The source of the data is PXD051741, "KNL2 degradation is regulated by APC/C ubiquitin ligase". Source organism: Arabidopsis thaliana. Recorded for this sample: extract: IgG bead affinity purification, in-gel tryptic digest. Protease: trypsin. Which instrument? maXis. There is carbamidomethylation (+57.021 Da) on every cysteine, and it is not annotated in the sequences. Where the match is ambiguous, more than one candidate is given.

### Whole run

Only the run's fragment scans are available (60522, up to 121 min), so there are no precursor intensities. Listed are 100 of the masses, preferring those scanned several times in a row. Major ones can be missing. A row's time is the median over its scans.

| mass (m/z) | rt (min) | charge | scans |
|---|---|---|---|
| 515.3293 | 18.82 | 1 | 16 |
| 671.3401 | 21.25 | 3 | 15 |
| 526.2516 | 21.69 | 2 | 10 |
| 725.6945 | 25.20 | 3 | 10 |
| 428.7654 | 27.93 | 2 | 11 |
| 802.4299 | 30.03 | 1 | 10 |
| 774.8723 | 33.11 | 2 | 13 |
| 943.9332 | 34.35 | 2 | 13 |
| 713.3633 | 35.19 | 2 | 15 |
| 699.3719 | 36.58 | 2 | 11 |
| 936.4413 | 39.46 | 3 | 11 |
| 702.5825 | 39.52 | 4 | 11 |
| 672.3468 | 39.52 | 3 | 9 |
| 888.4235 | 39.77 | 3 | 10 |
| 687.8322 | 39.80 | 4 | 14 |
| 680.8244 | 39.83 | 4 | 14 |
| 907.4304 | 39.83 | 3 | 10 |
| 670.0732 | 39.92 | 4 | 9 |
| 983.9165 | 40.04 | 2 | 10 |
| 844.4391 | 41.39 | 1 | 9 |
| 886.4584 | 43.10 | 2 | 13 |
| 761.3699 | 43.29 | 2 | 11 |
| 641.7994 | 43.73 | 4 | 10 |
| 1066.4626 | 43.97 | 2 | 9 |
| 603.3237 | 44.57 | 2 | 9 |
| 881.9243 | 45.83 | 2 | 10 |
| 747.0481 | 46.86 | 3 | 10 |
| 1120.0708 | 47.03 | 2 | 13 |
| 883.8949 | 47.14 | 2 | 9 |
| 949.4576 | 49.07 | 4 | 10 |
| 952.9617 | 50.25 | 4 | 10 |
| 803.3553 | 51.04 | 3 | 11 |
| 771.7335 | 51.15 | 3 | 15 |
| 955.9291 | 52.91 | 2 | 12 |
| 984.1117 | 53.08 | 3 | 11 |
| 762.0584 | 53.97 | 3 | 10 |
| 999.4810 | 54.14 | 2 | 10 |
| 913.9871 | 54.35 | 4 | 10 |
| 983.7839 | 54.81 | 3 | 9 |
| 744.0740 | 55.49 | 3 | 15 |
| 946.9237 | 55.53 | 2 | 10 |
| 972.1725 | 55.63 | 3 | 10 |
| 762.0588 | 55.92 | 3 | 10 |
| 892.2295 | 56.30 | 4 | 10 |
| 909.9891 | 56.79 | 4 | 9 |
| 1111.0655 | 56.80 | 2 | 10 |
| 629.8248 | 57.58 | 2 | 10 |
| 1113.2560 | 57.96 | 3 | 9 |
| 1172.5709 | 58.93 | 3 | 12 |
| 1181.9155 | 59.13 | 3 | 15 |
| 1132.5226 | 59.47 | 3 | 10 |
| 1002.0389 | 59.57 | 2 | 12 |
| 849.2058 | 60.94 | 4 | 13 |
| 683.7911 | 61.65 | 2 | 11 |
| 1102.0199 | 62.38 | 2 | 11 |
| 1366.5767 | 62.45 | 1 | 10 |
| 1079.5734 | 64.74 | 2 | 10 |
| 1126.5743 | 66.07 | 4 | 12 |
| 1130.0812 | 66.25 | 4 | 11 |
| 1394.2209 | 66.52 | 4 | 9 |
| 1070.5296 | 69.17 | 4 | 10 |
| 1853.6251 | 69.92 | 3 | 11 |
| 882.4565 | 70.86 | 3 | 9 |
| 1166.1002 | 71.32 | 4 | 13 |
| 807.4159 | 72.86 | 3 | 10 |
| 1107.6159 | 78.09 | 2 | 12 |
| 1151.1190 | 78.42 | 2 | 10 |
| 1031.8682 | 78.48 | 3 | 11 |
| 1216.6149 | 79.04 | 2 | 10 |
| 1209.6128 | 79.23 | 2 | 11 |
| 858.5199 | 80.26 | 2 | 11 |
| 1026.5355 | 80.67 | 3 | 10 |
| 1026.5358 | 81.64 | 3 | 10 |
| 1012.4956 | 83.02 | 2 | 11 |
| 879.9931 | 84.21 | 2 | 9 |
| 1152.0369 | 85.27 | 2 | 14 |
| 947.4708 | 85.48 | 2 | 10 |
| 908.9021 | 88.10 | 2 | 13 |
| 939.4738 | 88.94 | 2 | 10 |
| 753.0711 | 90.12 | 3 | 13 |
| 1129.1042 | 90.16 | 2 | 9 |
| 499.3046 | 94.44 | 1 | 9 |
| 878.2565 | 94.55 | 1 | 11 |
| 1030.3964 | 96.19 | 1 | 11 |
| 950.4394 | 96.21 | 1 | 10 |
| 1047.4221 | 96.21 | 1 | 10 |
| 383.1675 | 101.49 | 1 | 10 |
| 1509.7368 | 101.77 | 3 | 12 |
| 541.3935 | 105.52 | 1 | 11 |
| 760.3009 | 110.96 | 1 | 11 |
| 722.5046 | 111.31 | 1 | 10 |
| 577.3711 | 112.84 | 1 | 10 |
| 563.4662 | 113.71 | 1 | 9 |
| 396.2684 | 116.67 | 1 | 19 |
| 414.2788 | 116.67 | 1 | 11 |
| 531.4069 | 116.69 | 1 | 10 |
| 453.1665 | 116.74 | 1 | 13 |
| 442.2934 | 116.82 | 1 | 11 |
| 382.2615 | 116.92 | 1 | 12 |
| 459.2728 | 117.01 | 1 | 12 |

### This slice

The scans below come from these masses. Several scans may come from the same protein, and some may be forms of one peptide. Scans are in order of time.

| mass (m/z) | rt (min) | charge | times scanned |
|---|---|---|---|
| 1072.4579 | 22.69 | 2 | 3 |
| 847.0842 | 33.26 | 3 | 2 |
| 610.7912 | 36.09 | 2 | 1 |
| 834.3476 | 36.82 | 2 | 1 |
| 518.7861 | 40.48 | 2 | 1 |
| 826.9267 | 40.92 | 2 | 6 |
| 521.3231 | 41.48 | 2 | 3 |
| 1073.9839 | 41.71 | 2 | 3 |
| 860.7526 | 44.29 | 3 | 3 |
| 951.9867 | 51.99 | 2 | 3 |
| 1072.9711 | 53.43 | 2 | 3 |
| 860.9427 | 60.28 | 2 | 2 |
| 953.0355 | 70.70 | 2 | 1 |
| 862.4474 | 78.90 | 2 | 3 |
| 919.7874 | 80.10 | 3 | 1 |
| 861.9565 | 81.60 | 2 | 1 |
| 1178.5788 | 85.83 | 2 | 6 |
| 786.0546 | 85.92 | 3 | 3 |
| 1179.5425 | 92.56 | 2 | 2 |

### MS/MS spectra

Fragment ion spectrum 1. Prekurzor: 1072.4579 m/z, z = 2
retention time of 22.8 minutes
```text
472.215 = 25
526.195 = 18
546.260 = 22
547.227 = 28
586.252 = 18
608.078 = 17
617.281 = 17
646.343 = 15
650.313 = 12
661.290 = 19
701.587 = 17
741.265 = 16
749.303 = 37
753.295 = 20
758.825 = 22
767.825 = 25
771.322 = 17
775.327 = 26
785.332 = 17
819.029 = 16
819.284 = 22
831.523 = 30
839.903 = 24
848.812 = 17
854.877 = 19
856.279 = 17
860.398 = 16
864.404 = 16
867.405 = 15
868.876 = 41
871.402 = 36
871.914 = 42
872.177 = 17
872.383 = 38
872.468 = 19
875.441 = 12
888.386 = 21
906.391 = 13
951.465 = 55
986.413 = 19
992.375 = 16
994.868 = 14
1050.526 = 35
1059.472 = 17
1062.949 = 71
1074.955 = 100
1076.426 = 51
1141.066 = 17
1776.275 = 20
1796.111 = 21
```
Assigned peaks: 546.26: y4; 661.29: y5 +D; 775.33: y6 +N; 547.23: b5; 906.39: b10; 586.25: b6-H2O; 888.39: b10-H2O
Top hit: TTQESGSSGASASAFNDQQDR
Estimated confidence: 90%
From: DExH-box ATP-dependent RNA helicase DExH1 (At2g35920, F4ILR7)

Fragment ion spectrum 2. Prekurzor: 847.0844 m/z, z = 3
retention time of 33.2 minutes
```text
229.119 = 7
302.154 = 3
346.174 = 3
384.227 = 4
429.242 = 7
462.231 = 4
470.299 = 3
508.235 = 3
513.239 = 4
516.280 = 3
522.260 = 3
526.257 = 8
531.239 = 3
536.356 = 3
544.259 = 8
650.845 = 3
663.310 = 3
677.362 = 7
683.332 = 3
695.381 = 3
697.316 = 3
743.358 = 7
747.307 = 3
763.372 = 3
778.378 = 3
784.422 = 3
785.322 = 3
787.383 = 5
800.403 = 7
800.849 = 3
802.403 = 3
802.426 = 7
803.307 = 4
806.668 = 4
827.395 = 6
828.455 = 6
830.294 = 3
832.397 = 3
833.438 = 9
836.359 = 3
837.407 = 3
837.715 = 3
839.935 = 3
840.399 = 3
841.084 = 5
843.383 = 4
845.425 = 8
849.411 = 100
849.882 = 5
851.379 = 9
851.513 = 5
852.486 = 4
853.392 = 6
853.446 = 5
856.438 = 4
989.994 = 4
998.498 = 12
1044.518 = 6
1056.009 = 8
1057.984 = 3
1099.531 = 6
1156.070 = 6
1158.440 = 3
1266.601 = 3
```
Assigned peaks: 800.40: y7; 1044.52: y9 +PF; 743.36: y13^2; 998.50: y18^2; 1099.53: y20^2 +SD; 1156.07: y21^2 +I; 229.12: b2 +EV; 544.26: b5 +ISD; 1056.01: b19^2; 989.99: y18-NH3^2; 526.26: b5-H2O; 841.08: parent-H2O^3
Top hit: EVISDPSTPKPNTEPFAHYPQGK
Estimated confidence: 90%
From: AMP deaminase (AMPD, O80452)

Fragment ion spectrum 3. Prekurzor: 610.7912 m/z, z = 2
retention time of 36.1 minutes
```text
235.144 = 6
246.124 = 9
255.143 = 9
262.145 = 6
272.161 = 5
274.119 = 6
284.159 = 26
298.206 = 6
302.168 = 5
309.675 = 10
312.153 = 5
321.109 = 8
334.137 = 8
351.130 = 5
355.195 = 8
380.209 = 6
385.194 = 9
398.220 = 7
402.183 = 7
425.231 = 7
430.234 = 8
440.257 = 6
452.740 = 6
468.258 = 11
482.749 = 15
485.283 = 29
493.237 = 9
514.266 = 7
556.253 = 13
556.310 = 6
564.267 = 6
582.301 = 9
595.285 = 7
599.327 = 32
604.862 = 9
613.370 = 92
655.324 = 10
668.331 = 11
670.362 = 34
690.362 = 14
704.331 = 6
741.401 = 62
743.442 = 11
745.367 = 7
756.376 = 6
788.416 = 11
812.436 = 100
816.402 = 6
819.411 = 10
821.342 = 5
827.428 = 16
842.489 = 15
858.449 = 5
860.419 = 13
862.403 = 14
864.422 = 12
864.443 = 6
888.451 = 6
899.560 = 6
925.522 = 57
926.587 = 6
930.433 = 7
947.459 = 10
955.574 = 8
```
Assigned peaks: 690.36: y5; 819.41: y6 +E; 947.46: y7 +Q; 274.12: b2 +CL; 402.18: b3 +Q; 930.43: y7-NH3; 246.12: a2
Top hit: CLQECLELR
Estimated confidence: 90%
From: AMP deaminase (AMPD, O80452)

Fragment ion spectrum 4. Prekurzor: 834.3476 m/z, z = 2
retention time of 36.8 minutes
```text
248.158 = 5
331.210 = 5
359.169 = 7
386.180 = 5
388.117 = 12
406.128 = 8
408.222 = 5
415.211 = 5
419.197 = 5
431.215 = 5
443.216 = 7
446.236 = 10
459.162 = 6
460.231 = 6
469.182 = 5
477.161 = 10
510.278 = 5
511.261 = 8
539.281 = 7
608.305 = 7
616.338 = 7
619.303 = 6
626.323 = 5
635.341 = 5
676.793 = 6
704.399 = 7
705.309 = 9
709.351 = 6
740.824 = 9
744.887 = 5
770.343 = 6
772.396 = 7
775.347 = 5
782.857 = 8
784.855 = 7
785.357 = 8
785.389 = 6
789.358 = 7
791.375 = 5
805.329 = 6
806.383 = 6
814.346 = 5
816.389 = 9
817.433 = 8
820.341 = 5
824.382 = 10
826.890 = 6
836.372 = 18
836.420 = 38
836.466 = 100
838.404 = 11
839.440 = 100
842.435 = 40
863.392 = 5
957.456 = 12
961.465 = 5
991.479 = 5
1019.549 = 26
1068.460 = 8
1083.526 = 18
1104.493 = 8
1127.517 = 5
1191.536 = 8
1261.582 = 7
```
Assigned peaks: 331.21: y3 +GVR; 446.24: y4 +D; 616.34: y6 +GI; 842.44: y8 +PE; 957.46: y9 +D; 1104.49: y10 +M[Oxidation]; 1191.54: y11 +S; 705.31: y13^2 +M[Oxidation]A; 406.13: b3 +[Acetyl]-SEM[Oxidation]; 477.16: b4 +A; 388.12: b3-H2O; 459.16: b4-H2O
Top hit: [Acetyl]-SEM[Oxidation]ASM[Oxidation]DPEGIDGVR
Estimated confidence: 99%
From: Protein transport protein SEC23 B (SEC23B, Q8H0S3)

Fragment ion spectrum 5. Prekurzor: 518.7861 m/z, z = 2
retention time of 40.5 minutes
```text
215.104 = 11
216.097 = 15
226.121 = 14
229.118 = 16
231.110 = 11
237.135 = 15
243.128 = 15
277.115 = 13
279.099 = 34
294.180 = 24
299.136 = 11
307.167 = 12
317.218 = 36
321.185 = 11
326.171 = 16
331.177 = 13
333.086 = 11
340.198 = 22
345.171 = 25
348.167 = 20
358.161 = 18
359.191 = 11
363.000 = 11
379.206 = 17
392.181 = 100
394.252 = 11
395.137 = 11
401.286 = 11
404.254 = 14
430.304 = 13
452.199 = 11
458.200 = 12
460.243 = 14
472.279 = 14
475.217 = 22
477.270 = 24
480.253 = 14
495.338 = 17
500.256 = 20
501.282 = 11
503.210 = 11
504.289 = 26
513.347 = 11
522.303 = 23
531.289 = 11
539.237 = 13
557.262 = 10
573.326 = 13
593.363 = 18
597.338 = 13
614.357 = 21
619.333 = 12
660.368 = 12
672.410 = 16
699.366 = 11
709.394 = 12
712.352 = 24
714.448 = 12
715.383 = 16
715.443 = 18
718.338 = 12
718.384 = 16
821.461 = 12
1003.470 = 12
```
Assigned peaks: 317.22: y3 +LGK; 430.30: y4 +I; 593.36: y5 +Y; 821.46: y7 +ID; 216.10: b2 +SQ
Top hit: SQIDYILGK
Estimated confidence: 90%
From: Endoglucanase 25 (KOR, Q38890) (or a close relative)

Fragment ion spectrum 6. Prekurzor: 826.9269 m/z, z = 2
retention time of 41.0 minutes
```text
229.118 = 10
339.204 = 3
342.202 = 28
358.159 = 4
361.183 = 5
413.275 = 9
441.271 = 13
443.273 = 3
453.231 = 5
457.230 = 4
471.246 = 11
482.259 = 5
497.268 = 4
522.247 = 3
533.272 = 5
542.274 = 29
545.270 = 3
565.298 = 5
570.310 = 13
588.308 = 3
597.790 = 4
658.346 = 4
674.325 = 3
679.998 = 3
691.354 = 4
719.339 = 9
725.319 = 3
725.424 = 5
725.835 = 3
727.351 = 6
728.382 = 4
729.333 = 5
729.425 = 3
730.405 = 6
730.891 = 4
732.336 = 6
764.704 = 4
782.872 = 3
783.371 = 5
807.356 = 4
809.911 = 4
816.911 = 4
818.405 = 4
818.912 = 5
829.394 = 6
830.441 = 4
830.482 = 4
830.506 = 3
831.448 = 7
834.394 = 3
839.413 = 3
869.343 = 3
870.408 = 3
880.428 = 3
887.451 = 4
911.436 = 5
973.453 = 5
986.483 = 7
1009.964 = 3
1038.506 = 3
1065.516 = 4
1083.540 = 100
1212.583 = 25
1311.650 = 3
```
Assigned peaks: 1083.54: y10; 542.27: y10^2; 1212.58: y11 +E; 1311.65: y12 +V; 229.12: b2 +LN[Deamidated]; 342.20: b3 +L; 441.27: b4 +V; 570.31: b5 +E; 533.27: y10-H2O^2; 597.79: y11-H2O^2; 413.28: a4; 818.41: parent-NH3^2; 457.23: N[Deamidated]LVE internal; 818.91: parent-NH3^2 M+1
Top hit: LN[Deamidated]LVEGSM[Oxidation]TVSTTRK
Estimated confidence: 45%
From: KRR-R motif-containing protein 1 (AT9943_LOCUS18663, A0A7G2F802), if the peptide is right

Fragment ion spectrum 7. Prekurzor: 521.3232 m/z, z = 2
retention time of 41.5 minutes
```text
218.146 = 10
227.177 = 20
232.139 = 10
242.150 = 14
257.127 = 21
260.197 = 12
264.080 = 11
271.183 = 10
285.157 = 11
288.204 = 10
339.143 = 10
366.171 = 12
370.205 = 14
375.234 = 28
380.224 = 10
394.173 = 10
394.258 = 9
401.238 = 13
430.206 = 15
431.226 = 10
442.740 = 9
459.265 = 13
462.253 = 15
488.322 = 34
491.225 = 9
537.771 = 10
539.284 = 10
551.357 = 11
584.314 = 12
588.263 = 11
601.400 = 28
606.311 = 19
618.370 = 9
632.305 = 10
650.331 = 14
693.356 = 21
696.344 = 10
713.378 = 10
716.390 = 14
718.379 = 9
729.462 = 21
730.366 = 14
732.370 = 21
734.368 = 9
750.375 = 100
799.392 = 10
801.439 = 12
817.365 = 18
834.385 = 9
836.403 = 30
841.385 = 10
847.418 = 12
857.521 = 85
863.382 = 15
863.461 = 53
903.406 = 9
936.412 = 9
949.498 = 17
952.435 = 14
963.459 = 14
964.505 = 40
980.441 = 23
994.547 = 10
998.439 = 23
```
Assigned peaks: 375.23: y3 +LSR; 488.32: y4 +L; 601.40: y5 +L; 729.46: y6 +Q; 857.52: y8 +GA; 242.15: b3 +LAG
Top hit: LAGAQLLLSR
Estimated confidence: 99%
From: Endoglucanase 25 (KOR, Q38890)

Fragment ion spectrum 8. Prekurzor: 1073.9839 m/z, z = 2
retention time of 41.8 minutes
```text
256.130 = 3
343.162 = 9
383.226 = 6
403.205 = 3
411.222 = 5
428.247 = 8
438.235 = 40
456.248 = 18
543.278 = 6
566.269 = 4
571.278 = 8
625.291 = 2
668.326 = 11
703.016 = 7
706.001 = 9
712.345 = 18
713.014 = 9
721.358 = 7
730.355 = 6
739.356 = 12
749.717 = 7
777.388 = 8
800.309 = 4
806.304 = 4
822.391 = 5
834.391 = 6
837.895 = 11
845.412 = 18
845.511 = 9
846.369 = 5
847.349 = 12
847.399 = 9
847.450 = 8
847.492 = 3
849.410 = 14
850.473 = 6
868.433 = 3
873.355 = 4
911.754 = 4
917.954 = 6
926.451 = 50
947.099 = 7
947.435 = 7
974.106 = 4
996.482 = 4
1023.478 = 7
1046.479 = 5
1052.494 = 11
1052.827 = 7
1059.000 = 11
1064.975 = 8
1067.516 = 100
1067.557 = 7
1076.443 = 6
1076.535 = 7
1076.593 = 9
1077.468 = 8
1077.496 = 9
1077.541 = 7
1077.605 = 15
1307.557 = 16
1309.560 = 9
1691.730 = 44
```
Assigned peaks: 1307.56: y15; 1691.73: y19; 846.37: y19^2; 256.13: b3 +SPA; 343.16: b4 +S; 456.25: b5 +L; 668.33: b7 +PD; 739.36: b8 +A; 438.24: b5-H2O; 721.36: b8-H2O; 822.39: b9-H2O; 1064.98: parent-H2O^2
Top hit: SPASLPDATPFTDGGGGGGGDTGR
Estimated confidence: 90%
From: AMP deaminase (AMPD, O80452)

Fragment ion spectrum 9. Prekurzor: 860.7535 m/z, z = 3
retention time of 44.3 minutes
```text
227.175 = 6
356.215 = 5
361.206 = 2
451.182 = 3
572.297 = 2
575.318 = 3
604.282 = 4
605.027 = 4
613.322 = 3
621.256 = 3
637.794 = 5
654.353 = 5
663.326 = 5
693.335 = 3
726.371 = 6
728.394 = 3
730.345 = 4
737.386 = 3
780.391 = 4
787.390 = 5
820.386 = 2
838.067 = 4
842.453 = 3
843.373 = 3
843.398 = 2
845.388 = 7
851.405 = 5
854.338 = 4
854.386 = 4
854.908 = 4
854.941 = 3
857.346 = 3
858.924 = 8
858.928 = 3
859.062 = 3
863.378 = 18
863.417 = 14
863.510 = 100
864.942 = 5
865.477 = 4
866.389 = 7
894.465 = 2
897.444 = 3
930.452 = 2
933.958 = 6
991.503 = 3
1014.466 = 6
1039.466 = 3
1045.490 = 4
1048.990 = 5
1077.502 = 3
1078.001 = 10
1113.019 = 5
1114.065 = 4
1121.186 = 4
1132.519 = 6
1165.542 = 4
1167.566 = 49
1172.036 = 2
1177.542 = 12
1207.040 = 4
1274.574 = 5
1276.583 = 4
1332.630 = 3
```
Assigned peaks: 575.32: y5; 787.39: y7 +PD; 1048.99: y20^2; 1077.50: y21^2 +G; 1113.02: y22^2 +A; 1177.54: y23^2 +E; 227.18: b2 +IL; 356.22: b3 +E
Top hit: ILEAGNDSTENVGSVGHIPDLESAR
Estimated confidence: 90%
From: E3 ubiquitin ligase PQT3-like (At5g47430, B9DFV2)

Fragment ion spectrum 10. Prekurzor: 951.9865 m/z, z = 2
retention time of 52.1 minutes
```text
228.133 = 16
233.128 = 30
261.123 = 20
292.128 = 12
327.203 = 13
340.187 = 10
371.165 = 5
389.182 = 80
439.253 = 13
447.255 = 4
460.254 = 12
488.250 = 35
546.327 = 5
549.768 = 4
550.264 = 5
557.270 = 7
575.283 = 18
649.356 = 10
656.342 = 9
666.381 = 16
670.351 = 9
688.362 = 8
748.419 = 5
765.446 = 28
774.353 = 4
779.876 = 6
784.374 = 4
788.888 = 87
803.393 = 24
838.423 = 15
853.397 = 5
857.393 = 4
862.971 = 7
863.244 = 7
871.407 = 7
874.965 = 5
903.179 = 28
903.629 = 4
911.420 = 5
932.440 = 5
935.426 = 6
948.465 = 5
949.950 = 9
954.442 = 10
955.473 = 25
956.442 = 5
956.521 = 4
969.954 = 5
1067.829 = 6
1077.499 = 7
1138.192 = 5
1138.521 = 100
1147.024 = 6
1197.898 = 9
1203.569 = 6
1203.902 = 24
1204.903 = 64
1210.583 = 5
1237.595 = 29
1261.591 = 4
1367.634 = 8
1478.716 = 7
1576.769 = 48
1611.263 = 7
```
Assigned peaks: 853.40: y7; 1138.52: y10 +PTS; 1237.60: y11 +V; 1576.77: y14 +PLE; 788.89: y14^2; 838.42: y15^2 +V; 228.13: b2 +LN; 327.20: b3 +V; 666.38: b6 +PLE; 765.45: b7 +V; 779.88: y14-H2O^2; 649.36: b6-NH3; 748.42: b7-NH3; 340.19: PLE internal; 439.25: VPLE internal
Top hit: LNVPLEVPTSDEVEAYK
Estimated confidence: 90%
From: AMP deaminase (AMPD, O80452)

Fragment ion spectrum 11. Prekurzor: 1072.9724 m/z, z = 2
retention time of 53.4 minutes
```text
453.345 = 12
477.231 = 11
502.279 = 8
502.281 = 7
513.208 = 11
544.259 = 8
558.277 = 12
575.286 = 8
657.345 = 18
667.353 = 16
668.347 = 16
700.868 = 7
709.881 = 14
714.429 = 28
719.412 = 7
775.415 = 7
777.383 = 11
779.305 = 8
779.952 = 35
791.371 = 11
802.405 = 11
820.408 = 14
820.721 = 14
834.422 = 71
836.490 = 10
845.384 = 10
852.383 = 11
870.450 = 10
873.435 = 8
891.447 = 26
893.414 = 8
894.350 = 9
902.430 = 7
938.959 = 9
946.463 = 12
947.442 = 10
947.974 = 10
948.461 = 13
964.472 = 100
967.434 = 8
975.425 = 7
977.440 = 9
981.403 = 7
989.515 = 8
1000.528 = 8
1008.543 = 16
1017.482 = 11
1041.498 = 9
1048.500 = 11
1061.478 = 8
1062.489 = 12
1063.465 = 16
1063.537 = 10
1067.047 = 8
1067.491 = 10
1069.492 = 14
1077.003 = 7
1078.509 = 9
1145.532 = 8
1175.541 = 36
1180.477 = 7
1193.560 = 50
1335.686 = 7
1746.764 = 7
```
Assigned peaks: 779.31: y7; 894.35: y8 +D; 1180.48: y11 +NTA; 845.38: y16^2; 1746.76: y17 +G; 513.21: b5; 852.38: b8 +PLE; 1062.49: b10-NH3
Top hit: DPWGGPLEINTADSATDDDR
Estimated confidence: 90%
From: Endoglucanase 25 (KOR, Q38890)

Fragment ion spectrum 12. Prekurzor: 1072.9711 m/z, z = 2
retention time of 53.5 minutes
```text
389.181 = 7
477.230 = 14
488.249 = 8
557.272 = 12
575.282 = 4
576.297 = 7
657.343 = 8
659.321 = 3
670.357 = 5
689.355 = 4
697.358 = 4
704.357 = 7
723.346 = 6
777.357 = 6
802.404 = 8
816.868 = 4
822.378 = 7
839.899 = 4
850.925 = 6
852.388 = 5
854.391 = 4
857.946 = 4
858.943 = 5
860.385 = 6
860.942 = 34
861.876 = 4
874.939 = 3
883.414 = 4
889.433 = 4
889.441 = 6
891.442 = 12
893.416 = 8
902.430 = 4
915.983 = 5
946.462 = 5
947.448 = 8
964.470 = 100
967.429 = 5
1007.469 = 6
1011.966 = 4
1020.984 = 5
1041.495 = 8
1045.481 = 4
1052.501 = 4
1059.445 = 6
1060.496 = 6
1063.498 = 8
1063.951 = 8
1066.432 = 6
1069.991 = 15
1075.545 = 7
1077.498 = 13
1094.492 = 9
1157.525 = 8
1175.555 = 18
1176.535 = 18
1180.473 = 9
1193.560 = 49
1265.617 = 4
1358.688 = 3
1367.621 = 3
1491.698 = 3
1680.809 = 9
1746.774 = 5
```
Same precursor as scan 11 and at about the same time. Recurring here: that scan's b8, y11 and y17.
Assigned peaks: 1066.43: y10; 1180.47: y11 +N; 816.87: y15^2; 1746.77: y17 +GG; 723.35: b7; 852.39: b8 +E
Top hit: DPWGGPLEINTADSATDDDR
Estimated confidence: 90%
From: Endoglucanase 25 (KOR, Q38890)

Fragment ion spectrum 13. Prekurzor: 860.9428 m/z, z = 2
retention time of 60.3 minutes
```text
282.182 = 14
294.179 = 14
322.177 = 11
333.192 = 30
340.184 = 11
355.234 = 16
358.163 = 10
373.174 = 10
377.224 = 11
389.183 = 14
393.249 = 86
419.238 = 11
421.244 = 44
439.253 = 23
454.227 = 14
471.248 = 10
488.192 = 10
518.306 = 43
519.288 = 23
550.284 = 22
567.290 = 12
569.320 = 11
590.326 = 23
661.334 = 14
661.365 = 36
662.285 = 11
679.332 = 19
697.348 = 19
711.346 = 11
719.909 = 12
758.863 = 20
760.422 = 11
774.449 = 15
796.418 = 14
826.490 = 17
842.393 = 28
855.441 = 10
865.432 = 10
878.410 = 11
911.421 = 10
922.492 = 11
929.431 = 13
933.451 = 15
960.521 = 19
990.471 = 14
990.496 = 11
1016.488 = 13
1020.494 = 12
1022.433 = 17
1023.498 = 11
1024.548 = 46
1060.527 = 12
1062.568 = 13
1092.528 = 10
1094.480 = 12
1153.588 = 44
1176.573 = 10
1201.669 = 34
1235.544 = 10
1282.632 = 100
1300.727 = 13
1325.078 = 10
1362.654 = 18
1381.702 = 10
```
Assigned peaks: 333.19: y2 +WK; 519.29: y4 +SV; 590.33: y5 +A; 661.37: y6 +A; 774.45: y7 +I; 1024.55: y9 +YS; 1153.59: y10 +E; 1282.63: y11 +E; 1381.70: y12 +V; 796.42: y14^2 +PL; 340.18: b3 +EPL; 439.25: b4 +V; 697.35: b6 +EE; 1060.53: b9 +YSI; 322.18: b3-H2O; 421.24: b4-H2O; 550.28: b5-H2O; 679.33: b6-H2O; 842.39: b7-H2O; 929.43: b8-H2O; 358.16: VEE internal; 471.25: LVEE internal
Top hit: EPLVEEYSIAASVWK
Estimated confidence: 99%
From: AMP deaminase (AMPD, O80452)
Probable co-eluting peptide: IPAHVLQVIEEELTK [z=2] - 282.18: b3; 419.24: b4; 518.31: b5; 960.52: y8; 1201.67: y10; 1300.73: y11

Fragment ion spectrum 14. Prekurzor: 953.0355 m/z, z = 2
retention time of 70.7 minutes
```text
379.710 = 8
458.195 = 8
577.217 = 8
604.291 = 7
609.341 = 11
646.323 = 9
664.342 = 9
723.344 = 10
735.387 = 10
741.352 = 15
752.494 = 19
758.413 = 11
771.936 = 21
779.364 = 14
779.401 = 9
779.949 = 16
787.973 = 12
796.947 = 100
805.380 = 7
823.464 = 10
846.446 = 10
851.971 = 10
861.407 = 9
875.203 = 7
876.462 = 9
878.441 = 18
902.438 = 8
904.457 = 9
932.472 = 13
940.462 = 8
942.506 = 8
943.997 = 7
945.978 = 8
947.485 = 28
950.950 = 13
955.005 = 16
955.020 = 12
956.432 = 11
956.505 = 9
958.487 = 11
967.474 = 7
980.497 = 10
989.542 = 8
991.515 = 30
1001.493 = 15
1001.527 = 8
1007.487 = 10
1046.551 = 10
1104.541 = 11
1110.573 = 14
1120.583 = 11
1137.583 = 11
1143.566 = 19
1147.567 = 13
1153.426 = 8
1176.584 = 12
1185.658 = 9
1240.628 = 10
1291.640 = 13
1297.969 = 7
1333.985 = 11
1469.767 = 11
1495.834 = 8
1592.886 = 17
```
Assigned peaks: 1495.83: y14; 1592.89: y15 +P; 796.95: y15^2; 851.97: y16-H2O^2
Top hit: ALQPPDALAVENAIELLK
Estimated confidence: 60%
From: DExH-box ATP-dependent RNA helicase DExH1 (At2g35920, F4ILR7), if the peptide is right

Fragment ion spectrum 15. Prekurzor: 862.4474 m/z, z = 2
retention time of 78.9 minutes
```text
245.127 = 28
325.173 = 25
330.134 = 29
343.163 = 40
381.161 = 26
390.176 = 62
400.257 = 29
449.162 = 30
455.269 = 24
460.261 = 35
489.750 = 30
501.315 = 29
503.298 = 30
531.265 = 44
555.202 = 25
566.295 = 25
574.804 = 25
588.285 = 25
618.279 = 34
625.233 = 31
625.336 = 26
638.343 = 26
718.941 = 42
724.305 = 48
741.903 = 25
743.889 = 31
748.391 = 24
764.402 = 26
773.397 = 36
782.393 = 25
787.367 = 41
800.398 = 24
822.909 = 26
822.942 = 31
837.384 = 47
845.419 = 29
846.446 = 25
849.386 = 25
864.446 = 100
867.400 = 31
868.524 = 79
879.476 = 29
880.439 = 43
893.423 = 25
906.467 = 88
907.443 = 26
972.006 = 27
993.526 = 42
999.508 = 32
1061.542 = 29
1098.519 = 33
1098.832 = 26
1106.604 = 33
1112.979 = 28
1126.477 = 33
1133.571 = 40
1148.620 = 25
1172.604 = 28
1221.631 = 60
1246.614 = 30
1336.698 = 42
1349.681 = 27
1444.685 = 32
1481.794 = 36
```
Assigned peaks: 880.44: y8; 993.53: y9 +L; 1106.60: y10 +L; 1221.63: y11 +D; 1481.79: y13 +FL; 390.18: b3 +NQF
Top hit: NQFLDLLSDIGFVDK
Estimated confidence: 90%
From: DExH-box ATP-dependent RNA helicase DExH1 (At2g35920, F4ILR7)

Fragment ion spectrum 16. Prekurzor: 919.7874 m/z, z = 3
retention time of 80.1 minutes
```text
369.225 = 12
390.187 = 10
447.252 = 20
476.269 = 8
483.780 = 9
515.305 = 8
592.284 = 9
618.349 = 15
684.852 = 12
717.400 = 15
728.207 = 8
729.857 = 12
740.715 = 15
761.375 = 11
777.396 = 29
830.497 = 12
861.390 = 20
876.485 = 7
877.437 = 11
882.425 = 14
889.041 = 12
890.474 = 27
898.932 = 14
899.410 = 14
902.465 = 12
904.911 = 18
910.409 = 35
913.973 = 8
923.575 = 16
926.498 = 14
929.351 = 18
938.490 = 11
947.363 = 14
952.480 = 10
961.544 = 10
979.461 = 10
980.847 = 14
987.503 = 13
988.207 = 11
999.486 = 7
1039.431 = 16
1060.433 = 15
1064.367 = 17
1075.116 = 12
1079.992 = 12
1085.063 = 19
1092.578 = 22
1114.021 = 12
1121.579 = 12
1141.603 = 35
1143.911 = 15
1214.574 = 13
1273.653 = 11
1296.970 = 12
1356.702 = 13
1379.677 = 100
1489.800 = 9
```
Assigned peaks: 476.27: y4; 618.35: y6 +AA; 717.40: y7 +V; 830.50: y8 +L; 961.54: y9 +M; 1092.58: y10 +M; 1356.70: y12 +TY; 777.40: y14-H2O^2
Top hit: VLSLDDQTQWNTTYMMLVAASELK
Estimated confidence: 90%
From: Zinc finger BED domain-containing protein DAYSLEEPER (HAT, Q9M2N5)

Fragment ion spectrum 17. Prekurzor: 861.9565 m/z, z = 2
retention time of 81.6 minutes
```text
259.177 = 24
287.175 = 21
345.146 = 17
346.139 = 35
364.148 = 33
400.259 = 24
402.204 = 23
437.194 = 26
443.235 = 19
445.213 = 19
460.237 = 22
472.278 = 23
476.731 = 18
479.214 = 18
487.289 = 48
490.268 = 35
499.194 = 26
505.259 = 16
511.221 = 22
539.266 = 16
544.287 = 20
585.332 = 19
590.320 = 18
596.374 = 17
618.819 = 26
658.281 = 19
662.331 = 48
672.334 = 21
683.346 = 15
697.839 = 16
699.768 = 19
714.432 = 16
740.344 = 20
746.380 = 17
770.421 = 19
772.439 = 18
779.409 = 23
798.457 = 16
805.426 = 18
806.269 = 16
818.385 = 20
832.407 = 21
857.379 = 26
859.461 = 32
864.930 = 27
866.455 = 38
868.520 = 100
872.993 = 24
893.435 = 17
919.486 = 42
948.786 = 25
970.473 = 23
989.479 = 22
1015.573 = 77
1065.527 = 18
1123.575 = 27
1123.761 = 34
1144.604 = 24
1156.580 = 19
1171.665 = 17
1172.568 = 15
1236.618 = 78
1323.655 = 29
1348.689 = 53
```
Assigned peaks: 919.49: y7; 1236.62: y10 +PGY; 618.82: y10^2; 1323.66: y11 +S; 662.33: y11^2; 287.18: b2 +[Delta:H(2)C(2)]-LF; 400.26: b3 +L; 487.29: b4 +S; 1065.53: y8-NH3; 259.18: a2
Top hit: [Delta:H(2)C(2)]-LFLSPGYPYEEILR
Estimated confidence: 40%
From: Endoglucanase 25 (KOR, Q38890), if the peptide is right

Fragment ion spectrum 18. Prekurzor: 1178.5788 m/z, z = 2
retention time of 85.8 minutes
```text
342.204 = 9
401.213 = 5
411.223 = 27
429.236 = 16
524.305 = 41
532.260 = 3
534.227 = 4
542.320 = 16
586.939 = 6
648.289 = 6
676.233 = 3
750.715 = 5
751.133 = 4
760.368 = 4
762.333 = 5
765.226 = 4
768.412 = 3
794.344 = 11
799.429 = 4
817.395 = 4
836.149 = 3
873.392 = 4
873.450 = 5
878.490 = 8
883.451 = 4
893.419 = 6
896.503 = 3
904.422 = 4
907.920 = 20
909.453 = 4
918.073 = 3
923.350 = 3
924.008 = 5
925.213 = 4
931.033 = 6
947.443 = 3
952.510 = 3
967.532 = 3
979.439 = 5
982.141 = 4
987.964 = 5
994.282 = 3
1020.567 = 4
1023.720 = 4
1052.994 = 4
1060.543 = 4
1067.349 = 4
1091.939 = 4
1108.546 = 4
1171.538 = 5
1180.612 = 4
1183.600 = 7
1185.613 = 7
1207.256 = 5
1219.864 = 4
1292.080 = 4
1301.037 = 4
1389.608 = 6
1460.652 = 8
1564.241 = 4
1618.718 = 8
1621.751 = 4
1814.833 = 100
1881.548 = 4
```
Assigned peaks: 401.21: y3 +EPR; 532.26: y4 +M; 794.34: y6 +FD; 893.42: y7 +V; 1389.61: y11; 1460.65: y12 +A; 1618.72: y14 +SA; 1814.83: y16 +PV; 907.92: y16^2; 342.20: b3 +DIL; 429.24: b4 +S; 542.32: b5 +I; 896.50: b9; 967.53: b10 +A; 411.22: b4-H2O; 524.31: b5-H2O; 878.49: b9-H2O; 1020.57: b11-H2O
Top hit: DILSIPVSAAAFDYVFDMEPR
Estimated confidence: 99%
From: Zinc finger BED domain-containing protein DAYSLEEPER (HAT, Q9M2N5)

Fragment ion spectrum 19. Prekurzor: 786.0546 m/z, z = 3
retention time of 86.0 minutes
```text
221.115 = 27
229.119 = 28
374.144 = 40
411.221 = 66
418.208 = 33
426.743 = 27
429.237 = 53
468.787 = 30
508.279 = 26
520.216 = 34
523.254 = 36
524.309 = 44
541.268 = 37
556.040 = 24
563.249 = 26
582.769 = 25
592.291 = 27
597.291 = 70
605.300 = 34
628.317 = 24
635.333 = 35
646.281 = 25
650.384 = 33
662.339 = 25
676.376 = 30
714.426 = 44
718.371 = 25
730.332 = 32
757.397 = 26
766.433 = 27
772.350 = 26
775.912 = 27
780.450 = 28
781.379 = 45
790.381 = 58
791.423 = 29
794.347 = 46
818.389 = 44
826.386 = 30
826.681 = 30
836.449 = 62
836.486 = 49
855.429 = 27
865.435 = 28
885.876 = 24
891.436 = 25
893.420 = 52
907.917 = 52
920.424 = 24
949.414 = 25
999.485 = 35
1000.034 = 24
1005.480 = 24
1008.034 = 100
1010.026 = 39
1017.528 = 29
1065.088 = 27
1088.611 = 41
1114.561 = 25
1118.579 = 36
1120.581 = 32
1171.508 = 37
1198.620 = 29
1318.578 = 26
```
Same neutral mass as scan 18, in a different charge state and at about the same time. Shared peaks include that scan's b4, y6, y7 and y16^2.
Assigned peaks: 794.35: y6; 893.42: y7 +V; 1171.51: y9 +DY; 1318.58: y10 +F; 907.92: y16^2; 229.12: b2 +DI; 429.24: b4 +LS; 411.22: b4-H2O; 524.31: b5-H2O
Top hit: DILSIPVSAAAFDYVFDMEPR
Estimated confidence: 90%
From: Zinc finger BED domain-containing protein DAYSLEEPER (HAT, Q9M2N5)

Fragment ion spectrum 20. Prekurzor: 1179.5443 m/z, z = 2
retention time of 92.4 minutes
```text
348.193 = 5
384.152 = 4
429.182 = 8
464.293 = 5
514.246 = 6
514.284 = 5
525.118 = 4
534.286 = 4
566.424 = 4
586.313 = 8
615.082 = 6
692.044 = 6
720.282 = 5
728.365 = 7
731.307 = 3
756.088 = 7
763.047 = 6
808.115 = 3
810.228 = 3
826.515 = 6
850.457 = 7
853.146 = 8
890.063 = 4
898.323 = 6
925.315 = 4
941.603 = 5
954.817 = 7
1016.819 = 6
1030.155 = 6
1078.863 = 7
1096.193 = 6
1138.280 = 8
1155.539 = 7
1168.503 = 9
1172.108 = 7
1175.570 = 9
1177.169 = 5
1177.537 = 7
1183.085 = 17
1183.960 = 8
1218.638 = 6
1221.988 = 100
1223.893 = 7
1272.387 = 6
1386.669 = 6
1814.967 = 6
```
Assigned peaks: -
Top hit: no reliable match

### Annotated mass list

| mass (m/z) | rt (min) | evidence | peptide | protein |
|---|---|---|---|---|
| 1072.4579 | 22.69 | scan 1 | TTQESGSSGASASAFNDQQDR | At2g35920 |
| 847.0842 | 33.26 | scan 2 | EVISDPSTPKPNTEPFAHYPQGK | AMPD |
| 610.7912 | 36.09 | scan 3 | CLQECLELR | AMPD |
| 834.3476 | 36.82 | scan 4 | [Acetyl]-SEM[Oxidation]ASM[Oxidation]DPEGIDGVR | SEC23B |
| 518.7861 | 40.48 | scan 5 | SQIDYILGK | KOR (or a close relative) |
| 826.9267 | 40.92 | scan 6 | LN[Deamidated]LVEGSM[Oxidation]TVSTTRK (only a guess) | KRR-R motif-containing protein 1 (A0A7G2F802), if the peptide is right |
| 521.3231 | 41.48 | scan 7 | LAGAQLLLSR | KOR |
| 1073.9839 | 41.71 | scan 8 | SPASLPDATPFTDGGGGGGGDTGR | AMPD |
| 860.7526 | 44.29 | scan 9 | ILEAGNDSTENVGSVGHIPDLESAR | At5g47430 |
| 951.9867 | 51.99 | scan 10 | LNVPLEVPTSDEVEAYK | AMPD |
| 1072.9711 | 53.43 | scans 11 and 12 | DPWGGPLEINTADSATDDDR | KOR |
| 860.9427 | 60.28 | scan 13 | EPLVEEYSIAASVWK | AMPD |
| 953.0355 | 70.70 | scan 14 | ALQPPDALAVENAIELLK (uncertain) | At2g35920, if the peptide is right |
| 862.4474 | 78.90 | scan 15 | NQFLDLLSDIGFVDK | At2g35920 |
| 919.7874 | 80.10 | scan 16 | VLSLDDQTQWNTTYMMLVAASELK | HAT |
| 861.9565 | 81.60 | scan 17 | [Delta:H(2)C(2)]-LFLSPGYPYEEILR (only a guess) | KOR, if the peptide is right |
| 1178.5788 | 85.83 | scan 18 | DILSIPVSAAAFDYVFDMEPR | HAT |
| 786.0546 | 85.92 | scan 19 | DILSIPVSAAAFDYVFDMEPR | HAT |
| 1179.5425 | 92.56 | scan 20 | no label | - |

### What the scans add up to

- Scans 1 and 15: 2 peptides of DExH-box ATP-dependent RNA helicase DExH1 (At2g35920, F4ILR7). These scans cover residues 157-177 and 813-827 of its 995 residues. Scan 14 may belong here too.
- Scans 2, 3, 8, 10 and 13: 5 peptides of AMP deaminase (AMPD, O80452). These scans cover residues 73-96, 233-258, 273-295 and 746-760 of its 839 residues.
- Scans 5, 7, 11 and 12: 3 peptides of Endoglucanase 25 (KOR, Q38890). These scans cover residues 5-24, 379-388 and 485-493 of its 621 residues. 1 of the peptides could also come from a close relative. Scan 17 may belong here too.
- Scans 16, 18 and 19: 2 peptides of Zinc finger BED domain-containing protein DAYSLEEPER (HAT, Q9M2N5). These scans cover residues 390-413 and 630-650 of its 696 residues.